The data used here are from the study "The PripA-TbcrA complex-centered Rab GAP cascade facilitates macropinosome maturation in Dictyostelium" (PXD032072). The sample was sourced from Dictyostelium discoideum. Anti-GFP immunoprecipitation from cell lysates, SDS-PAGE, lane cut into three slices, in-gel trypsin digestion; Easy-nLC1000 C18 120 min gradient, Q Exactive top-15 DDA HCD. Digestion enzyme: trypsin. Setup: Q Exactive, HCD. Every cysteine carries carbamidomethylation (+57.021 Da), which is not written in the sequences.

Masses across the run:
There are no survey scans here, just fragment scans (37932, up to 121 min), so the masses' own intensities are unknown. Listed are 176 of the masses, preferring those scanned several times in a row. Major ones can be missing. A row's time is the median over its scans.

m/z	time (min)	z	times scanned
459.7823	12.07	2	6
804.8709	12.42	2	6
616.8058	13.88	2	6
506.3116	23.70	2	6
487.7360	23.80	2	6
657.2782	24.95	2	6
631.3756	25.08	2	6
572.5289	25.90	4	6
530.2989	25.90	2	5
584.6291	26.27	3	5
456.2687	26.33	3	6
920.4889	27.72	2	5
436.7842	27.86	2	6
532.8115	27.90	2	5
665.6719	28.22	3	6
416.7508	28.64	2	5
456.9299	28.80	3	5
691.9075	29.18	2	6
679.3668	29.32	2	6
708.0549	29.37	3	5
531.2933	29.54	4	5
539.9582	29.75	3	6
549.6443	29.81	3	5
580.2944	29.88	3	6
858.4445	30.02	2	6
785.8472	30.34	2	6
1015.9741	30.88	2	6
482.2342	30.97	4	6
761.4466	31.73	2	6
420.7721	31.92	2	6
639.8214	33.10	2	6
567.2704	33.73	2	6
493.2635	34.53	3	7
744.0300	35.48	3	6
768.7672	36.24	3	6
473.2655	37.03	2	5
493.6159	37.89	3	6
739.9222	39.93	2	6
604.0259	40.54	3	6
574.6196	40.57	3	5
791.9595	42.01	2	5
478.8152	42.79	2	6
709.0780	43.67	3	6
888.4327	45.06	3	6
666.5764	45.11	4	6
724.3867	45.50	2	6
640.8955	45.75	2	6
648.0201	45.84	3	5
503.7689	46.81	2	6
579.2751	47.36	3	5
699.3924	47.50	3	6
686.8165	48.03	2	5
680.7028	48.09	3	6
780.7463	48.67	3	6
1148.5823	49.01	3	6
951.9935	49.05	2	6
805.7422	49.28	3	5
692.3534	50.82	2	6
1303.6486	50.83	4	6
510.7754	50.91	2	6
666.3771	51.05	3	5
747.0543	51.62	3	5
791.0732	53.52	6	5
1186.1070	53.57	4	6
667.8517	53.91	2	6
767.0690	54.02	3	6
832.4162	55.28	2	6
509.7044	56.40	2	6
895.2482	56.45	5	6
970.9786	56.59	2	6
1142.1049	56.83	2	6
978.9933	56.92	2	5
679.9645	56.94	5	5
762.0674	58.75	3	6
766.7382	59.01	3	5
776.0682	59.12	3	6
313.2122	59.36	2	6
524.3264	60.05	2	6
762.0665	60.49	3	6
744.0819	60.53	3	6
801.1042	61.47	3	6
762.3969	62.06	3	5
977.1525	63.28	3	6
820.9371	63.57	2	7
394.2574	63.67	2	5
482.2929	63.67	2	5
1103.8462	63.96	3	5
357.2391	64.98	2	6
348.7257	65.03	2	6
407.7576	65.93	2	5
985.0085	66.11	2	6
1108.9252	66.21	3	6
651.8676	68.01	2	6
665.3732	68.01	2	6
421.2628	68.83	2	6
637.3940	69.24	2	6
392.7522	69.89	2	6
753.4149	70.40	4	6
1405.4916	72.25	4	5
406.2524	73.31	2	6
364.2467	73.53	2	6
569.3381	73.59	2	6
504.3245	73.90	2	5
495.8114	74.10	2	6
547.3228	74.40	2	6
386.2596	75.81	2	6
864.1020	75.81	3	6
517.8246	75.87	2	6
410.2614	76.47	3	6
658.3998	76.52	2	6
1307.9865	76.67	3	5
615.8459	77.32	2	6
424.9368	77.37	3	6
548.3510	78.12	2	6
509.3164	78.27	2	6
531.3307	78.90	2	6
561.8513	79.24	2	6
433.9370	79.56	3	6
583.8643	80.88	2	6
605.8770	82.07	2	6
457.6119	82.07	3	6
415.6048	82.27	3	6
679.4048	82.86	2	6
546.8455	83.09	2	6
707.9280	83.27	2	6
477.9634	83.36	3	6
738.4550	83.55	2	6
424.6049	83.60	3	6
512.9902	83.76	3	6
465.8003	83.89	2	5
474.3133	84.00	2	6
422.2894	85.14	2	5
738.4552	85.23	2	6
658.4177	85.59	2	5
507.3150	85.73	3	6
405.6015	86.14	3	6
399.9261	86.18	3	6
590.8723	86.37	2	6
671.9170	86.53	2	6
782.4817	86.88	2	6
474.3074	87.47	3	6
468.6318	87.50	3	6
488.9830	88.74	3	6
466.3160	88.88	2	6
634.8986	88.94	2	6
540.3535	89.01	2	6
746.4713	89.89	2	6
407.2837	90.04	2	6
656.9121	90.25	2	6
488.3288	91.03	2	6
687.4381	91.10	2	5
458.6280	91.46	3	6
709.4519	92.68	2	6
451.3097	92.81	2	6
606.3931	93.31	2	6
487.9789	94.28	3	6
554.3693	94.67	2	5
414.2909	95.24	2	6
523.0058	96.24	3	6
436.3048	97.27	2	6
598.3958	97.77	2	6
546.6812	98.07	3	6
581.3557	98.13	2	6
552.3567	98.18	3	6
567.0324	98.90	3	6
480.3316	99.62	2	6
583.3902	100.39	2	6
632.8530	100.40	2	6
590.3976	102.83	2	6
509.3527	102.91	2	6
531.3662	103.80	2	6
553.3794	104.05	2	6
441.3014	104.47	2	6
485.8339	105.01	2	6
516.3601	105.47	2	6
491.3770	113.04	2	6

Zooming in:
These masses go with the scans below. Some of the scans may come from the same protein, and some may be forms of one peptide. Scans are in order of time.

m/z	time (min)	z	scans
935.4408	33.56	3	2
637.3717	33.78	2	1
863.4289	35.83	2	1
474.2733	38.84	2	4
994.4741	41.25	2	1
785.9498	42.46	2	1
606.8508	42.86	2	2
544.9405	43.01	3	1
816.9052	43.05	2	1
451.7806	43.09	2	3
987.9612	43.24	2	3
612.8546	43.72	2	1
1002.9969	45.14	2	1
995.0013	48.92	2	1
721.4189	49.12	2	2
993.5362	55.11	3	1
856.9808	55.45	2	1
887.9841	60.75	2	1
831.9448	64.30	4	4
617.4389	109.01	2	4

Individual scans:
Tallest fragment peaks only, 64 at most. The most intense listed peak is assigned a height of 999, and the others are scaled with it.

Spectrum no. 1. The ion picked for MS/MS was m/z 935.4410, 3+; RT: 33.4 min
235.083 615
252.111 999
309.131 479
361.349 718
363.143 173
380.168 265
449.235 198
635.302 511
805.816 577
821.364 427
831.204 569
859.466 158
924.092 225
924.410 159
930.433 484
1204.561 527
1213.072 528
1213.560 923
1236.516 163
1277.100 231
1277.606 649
What it could be: {"NHGAPSDEDRHVGDLGNIVADGESNTK": "90%"}
Annotation: b2-NH3 at 235.083, b2 at 252.111, b3 at 309.131, b4-NH3 at 363.143, b4 at 380.168, y4 at 449.235, y6 at 635.302, y8 at 821.364, y12 at 1204.561, y23++ at 1213.072, y25++ at 1277.100, y25++ M+1 at 1277.606

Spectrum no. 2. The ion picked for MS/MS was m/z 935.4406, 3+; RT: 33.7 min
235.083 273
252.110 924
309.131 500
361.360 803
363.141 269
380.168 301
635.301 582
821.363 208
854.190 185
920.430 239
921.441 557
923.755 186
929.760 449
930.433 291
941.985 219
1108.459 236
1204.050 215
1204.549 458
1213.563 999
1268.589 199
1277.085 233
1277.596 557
The same precursor as scan 1 and at about the same time. Recurring here: scan 1's b2, b3, b4, y6, y8 and y25++.
What it could be: {"NHGAPSDEDRHVGDLGNIVADGESNTK": "60%"}
Annotation: b2-NH3 at 235.083, b2 at 252.110, b3 at 309.131, b4-NH3 at 363.141, b4 at 380.168, y6 at 635.301, y8 at 821.363, y9 at 920.430, parent-NH3+++ at 929.760, y23-H2O++ at 1204.050, y23-NH3++ at 1204.549, y25-NH3++ at 1268.589, y25++ at 1277.085, y25++ M+1 at 1277.596

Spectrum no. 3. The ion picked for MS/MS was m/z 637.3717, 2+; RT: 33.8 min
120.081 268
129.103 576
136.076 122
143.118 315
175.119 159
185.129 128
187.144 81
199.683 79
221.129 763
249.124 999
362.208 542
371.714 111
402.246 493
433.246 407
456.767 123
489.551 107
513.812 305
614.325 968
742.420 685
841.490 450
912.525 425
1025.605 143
What it could be: {"TFLAVKPDGVAR": "99%"}
Annotation: immonium F at 120.081, y1 at 175.119, internal-LA at 185.129, a2 at 221.129, b2 at 249.124, b3 at 362.208, y7++ at 371.714, y4 at 402.246, b4 at 433.246, y9++ at 456.767, y6 at 614.325, y7 at 742.420, y8 at 841.490, y9 at 912.525, y10 at 1025.605

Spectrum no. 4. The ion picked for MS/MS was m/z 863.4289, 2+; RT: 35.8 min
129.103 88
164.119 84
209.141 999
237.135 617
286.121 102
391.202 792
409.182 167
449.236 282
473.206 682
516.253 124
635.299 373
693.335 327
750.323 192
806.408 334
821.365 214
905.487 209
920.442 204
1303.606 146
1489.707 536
Relative to scan 1, this peptide measures about 1078.46 Da lighter. Recurring here: that scan's y4, y6 and y8.
What it could be: {"HVGDLGNIVADGESNTK": "99%"}
Annotation: y1-H2O at 129.103, a2 at 209.141, b2 at 237.135, b4 at 409.182, y4 at 449.236, y6 at 635.299, b7 at 693.335, y7 at 750.323, b8 at 806.408, y8 at 821.365, b9 at 905.487, y9 at 920.442, y15 at 1489.707

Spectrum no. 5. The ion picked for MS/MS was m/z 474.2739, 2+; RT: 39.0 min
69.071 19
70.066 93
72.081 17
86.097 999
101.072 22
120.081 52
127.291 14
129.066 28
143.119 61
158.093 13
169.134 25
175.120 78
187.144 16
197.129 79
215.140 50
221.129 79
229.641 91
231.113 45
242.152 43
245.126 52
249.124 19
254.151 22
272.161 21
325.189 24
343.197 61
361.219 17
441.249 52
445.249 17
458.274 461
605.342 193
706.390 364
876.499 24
What it could be: {"AGITFPVSR": "99%"}
Annotation: immonium P at 70.066, immonium V at 72.081, immonium L/I at 86.097, a2 at 101.072, immonium F at 120.081, b2 at 129.066, y1-NH3 at 158.093, internal-PV-CO at 169.134, y1 at 175.120, internal-IT-CO at 187.144, internal-PV at 197.129, internal-IT at 215.140, y4-NH3++ at 221.129, y4++ at 229.641, internal-TF-H2O at 231.113, b3 at 242.152, y2-NH3 at 245.126, internal-TF at 249.124, internal-GIT-H2O at 254.151, internal-GIT at 272.161, b4-H2O at 325.189, b4 at 343.197, y3 at 361.219, y4-NH3 at 441.249, internal-TFPV at 445.249, y4 at 458.274, y5 at 605.342, y6 at 706.390, y8 at 876.499

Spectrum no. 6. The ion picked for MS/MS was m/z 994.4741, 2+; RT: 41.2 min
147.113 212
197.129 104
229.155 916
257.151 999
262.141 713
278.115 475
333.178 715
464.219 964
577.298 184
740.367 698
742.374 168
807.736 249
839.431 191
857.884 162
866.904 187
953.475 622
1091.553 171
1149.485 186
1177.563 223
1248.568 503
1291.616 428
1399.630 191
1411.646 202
What it could be: {"LE[+14.0157]YNYNSHNVYIMADK": "90%"}
Annotation: y1 at 147.113, a2 at 229.155, b2 at 257.151, y2 at 262.141, internal-YN at 278.115, y3 at 333.178, y4 at 464.219, y5 at 577.298, y6 at 740.367, y7 at 839.431, y14-NH3++ at 857.884, y8 at 953.475, b9 at 1149.485, y10 at 1177.563, b10 at 1248.568, y11 at 1291.616, b11 at 1411.646

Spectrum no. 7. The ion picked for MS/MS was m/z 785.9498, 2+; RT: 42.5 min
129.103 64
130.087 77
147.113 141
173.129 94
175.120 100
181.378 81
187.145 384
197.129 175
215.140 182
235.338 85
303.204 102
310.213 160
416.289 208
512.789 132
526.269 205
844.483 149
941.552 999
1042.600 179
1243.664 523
What it could be: {"ITISNTPTNNVIGVK": "99%"}
Annotation: y1-H2O at 129.103, y1-NH3 at 130.087, y1 at 147.113, a2 at 187.145, b2-H2O at 197.129, b2 at 215.140, y3 at 303.204, b3-H2O at 310.213, y4 at 416.289, y10-H2O++ at 512.789, y8 at 844.483, y9 at 941.552, y10 at 1042.600, y12 at 1243.664

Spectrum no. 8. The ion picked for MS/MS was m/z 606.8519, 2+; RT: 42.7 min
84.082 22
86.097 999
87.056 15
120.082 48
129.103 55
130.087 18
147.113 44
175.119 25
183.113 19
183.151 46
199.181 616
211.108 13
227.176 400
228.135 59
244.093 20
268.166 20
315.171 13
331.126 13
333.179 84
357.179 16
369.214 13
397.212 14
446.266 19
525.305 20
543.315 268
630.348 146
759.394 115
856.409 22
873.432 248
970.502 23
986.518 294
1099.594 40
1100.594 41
What it could be: {"ILLNESPLGEK": "99%"}
Annotation: immonium K-NH3 at 84.082, immonium L/I at 86.097, immonium N at 87.056, y1-H2O at 129.103, y1-NH3 at 130.087, y1 at 147.113, a2 at 199.181, b2 at 227.176, internal-LN at 228.135, internal-NE at 244.093, internal-PLG at 268.166, y3-H2O at 315.171, internal-NES at 331.126, y3 at 333.179, internal-LNE at 357.179, internal-PLGE at 397.212, y4 at 446.266, y5-H2O at 525.305, y5 at 543.315, y6 at 630.348, y7 at 759.394, y8-NH3 at 856.409, y8 at 873.432, y9 at 986.518, y10 at 1099.594, y10 M+1 at 1100.594

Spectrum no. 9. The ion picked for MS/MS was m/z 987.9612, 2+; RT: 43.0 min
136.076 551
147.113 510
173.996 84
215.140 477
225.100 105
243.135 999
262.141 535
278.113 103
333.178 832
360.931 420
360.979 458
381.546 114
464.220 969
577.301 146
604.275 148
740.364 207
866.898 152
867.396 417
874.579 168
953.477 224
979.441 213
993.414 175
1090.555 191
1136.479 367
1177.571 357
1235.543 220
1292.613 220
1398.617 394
What it could be: not identified
Several fragments fit a peptide of similar m/z: LEYNYNSHNVYIMADK, 2+, precursor 987.46. Ions: y1 at 147.113, b2 at 243.135, y2 at 262.141, y3 at 333.178, y4 at 464.220, y5 at 577.301, y6 at 740.364, y8 at 953.477, y10 at 1177.571

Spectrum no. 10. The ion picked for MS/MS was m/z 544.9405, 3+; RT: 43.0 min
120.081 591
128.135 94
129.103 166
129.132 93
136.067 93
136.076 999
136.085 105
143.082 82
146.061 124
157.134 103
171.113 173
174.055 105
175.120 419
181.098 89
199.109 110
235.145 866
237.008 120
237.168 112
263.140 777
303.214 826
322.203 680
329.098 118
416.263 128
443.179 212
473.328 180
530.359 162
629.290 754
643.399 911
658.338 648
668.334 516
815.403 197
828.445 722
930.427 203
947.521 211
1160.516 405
What it could be: {"VYLPTEDFYSDKR": "99%"}
Annotation: immonium F at 120.081, immonium Y at 136.076, internal-PT-CO at 171.113, y1 at 175.120, internal-PT-H2O at 181.098, internal-PT at 199.109, a2 at 235.145, b2 at 263.140, y2 at 303.214, internal-PTED at 443.179, y10++ at 629.290, y5 at 668.334, y6 at 815.403, y7 at 930.427, y9 at 1160.516

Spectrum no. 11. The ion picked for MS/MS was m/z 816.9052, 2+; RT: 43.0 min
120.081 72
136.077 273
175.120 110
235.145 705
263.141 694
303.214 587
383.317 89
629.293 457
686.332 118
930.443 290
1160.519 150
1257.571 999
Same neutral mass as scan 10, at another charge and at about the same time. Recurring here: scan 10's b2, y1, y2, y7, y9 and y10++.
What it could be: {"VYLPTEDFYSDKR": "99%"}
Annotation: immonium F at 120.081, immonium Y at 136.077, y1 at 175.120, a2 at 235.145, b2 at 263.141, y2 at 303.214, y10++ at 629.293, y7 at 930.443, y9 at 1160.519, y10 at 1257.571

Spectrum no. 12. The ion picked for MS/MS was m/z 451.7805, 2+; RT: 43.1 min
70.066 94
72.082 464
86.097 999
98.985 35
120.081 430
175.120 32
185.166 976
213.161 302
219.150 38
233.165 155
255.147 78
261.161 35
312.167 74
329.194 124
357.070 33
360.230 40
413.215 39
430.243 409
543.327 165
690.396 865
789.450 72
What it could be: unknown

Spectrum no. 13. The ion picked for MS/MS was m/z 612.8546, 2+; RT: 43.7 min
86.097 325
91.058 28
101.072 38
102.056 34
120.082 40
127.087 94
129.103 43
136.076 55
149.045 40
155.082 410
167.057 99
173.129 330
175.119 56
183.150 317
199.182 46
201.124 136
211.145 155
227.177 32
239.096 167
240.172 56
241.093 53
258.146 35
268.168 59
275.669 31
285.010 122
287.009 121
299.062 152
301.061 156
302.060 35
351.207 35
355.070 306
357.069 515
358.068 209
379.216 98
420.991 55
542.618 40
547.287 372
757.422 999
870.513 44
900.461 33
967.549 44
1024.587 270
What it could be: {"TVGPLPLPSTSR": "99%"}
Annotation: immonium L/I at 86.097, internal-GP-CO at 127.087, internal-GP at 155.082, a2 at 173.129, y1 at 175.119, internal-PL-CO at 183.150, b2 at 201.124, internal-PL at 211.145, b3 at 258.146, internal-GPL at 268.168, y7++ at 379.216, y5 at 547.287, y7 at 757.422, y8 at 870.513, y9 at 967.549, y10 at 1024.587

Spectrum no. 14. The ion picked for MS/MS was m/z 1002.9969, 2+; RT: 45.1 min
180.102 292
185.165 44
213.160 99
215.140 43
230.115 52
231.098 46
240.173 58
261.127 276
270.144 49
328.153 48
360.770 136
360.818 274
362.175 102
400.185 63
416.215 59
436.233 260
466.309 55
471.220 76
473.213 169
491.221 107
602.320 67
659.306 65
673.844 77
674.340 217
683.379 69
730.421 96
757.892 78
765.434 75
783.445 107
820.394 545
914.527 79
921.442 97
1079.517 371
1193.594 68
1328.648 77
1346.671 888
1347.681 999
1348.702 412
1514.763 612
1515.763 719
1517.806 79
What it could be: {"LM[+15.9949]TEPAPGISATPATDNFR": "90%"}
Annotation: internal-TE at 231.098, b2 at 261.127, internal-ATP at 270.144, internal-TEP at 328.153, b3 at 362.175, y3 at 436.233, b4-H2O at 473.213, b4 at 491.221, b6 at 659.306, y13++ at 673.844, y15++ at 757.892, y7 at 820.394, y8 at 921.442, y10 at 1079.517, y13-H2O at 1328.648, y13 at 1346.671, y13 M+1 at 1347.681, y15 at 1514.763, y15 M+1 at 1515.763

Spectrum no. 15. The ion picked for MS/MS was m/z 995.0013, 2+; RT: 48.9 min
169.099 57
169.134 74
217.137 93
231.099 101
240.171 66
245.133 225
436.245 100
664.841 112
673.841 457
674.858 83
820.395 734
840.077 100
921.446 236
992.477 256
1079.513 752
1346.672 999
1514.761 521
Against scan 14, the neutral mass is about 15.99 Da lighter. Recurring here: that scan's y7, y8, y10, y13, y13++ and y15. Shifted by that mass: scan 14's b2 to 245.133.
What it could be: {"LMTEPAPGISATPATDNFR": "90%"}
Annotation: internal-PA at 169.099, a2 at 217.137, internal-TE at 231.099, b2 at 245.133, y13-H2O++ at 664.841, y13++ at 673.841, y7 at 820.395, y8 at 921.446, y9 at 992.477, y10 at 1079.513, y13 at 1346.672, y15 at 1514.761

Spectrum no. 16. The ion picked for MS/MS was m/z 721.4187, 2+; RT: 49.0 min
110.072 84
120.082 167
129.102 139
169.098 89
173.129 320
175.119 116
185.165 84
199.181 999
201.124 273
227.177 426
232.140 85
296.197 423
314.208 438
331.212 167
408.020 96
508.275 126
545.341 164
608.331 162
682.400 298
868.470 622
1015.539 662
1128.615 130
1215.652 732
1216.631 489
What it could be: {"IISLFGEHTIVGR": "99%"}
Annotation: immonium H at 110.072, immonium F at 120.082, internal-IS-CO at 173.129, y1 at 175.119, a2 at 199.181, internal-IS at 201.124, b2 at 227.177, y2 at 232.140, b3-H2O at 296.197, b3 at 314.208, y3 at 331.212, y9++ at 508.275, y5 at 545.341, y11++ at 608.331, y6 at 682.400, y8 at 868.470, y9 at 1015.539, y10 at 1128.615, y11 at 1215.652

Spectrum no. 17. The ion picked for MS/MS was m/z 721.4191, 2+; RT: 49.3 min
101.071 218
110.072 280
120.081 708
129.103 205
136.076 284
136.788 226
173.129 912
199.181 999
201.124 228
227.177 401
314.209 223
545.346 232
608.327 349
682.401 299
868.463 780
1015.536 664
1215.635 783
The same precursor as scan 16 and at about the same time. Recurring here: that scan's b2, b3, y5, y6, y8, y9, y11 and y11++.
What it could be: {"IISLFGEHTIVGR": "99%"}
Annotation: immonium H at 110.072, immonium F at 120.081, internal-IS-CO at 173.129, a2 at 199.181, internal-IS at 201.124, b2 at 227.177, b3 at 314.209, y5 at 545.346, y11++ at 608.327, y6 at 682.401, y8 at 868.463, y9 at 1015.536, y11 at 1215.635

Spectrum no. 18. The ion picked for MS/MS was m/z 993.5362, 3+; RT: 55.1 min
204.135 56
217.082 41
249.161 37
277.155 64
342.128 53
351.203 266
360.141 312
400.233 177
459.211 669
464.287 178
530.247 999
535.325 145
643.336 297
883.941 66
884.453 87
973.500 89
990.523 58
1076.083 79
What it could be: unknown

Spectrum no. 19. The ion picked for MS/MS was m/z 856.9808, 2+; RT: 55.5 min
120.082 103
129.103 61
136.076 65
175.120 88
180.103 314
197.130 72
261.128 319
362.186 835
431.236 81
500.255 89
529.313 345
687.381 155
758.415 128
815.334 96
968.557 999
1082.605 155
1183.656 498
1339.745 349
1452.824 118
What it could be: {"LM[+15.9949]IGVTNPLASAPGSIR": "99%"}
Annotation: y1 at 175.120, b2-CH4SO at 197.130, b2 at 261.128, b4 at 431.236, y5 at 529.313, y7 at 687.381, y8 at 758.415, y10 at 968.557, y11 at 1082.605, y12 at 1183.656, y14 at 1339.745, y15 at 1452.824

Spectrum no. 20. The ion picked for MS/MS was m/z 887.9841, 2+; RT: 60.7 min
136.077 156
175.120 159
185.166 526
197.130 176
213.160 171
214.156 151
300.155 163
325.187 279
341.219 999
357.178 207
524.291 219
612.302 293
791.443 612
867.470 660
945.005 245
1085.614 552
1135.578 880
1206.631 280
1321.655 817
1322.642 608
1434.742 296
What it could be: {"LVQIDAPVQTADMFVK": "90%"}
Annotation: a2 at 185.166, internal-PV at 197.130, b2 at 213.160, internal-IDA at 300.155, internal-PVQ at 325.187, b3 at 341.219, internal-QID at 357.178, y4 at 524.291, internal-PVQTAD at 612.302, y10 at 1135.578, y11 at 1206.631, y12 at 1321.655, y13 at 1434.742

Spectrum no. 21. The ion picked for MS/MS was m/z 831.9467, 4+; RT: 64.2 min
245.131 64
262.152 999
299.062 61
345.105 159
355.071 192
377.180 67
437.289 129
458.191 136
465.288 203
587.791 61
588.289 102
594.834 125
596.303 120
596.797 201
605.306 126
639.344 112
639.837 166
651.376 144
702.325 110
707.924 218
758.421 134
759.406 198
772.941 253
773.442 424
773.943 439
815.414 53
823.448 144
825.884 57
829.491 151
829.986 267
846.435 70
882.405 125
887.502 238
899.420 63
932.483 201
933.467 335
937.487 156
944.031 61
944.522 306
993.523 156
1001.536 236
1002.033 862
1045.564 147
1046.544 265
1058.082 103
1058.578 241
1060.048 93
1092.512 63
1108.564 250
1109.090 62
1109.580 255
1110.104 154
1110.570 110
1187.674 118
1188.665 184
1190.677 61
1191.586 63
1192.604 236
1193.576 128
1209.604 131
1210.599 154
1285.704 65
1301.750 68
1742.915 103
What it could be: unidentified

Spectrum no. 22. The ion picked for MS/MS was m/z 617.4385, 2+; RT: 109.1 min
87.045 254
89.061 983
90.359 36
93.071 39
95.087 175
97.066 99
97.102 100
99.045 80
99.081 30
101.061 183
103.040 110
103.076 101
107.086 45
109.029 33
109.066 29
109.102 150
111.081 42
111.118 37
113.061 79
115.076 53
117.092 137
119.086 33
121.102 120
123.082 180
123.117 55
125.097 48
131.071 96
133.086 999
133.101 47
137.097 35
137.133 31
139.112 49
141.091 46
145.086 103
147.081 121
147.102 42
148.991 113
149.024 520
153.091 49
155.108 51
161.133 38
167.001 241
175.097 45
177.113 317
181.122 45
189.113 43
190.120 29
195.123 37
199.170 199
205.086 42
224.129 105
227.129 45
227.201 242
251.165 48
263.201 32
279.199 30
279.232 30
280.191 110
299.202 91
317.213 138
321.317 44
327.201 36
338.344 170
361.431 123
What it could be: unidentified

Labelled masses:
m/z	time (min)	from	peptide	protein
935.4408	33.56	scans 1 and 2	NHGAPSDEDRHVGDLGNIVADGESNTK	sodA
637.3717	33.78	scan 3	TFLAVKPDGVAR	ndkC-1
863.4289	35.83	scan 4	HVGDLGNIVADGESNTK	sodA
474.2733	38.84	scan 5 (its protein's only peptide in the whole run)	AGITFPVSR	H2AX (rests on one peptide)
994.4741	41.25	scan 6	LE[+14.0157]YNYNSHNVYIMADK	GFP
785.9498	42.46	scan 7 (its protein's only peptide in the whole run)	ITISNTPTNNVIGVK	hspL (rests on one peptide)
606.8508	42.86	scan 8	ILLNESPLGEK	Chaperonin Cpn10 family protein (Q54JT0)
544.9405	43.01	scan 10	VYLPTEDFYSDKR	mrps10
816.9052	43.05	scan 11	VYLPTEDFYSDKR	mrps10
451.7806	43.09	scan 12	unknown	-
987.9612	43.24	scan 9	unknown	-
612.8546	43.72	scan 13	TVGPLPLPSTSR	mrps10
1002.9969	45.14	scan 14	LM[+15.9949]TEPAPGISATPATDNFR	ube2n
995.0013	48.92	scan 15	LMTEPAPGISATPATDNFR	ube2n
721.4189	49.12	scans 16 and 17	IISLFGEHTIVGR	sodA
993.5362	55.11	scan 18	unknown	-
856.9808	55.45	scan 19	LM[+15.9949]IGVTNPLASAPGSIR	ndkC-1
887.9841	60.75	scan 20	LVQIDAPVQTADMFVK	mrps10
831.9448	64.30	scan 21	unknown	-
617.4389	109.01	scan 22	unknown	-

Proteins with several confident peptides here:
- Scans 1, 4, 16 and 17: 3 peptides of Superoxide dismutase [Cu-Zn] 1 (sodA, Q55GQ5). These scans cover residues 70-96 and 103-115 of its 153 residues. Scan 2 may belong here too.
- Scans 3 and 19: 2 peptides of Nucleoside diphosphate kinase, cytosolic (ndkC-1, P22887). These scans cover residues 11-22 and 93-109 of its 155 residues.
- Scans 10, 11, 13 and 20: 3 peptides of Small ribosomal subunit protein uS10m (mrps10, Q54WA4). These scans cover residues 44-55, 81-96 and 117-129 of its 131 residues.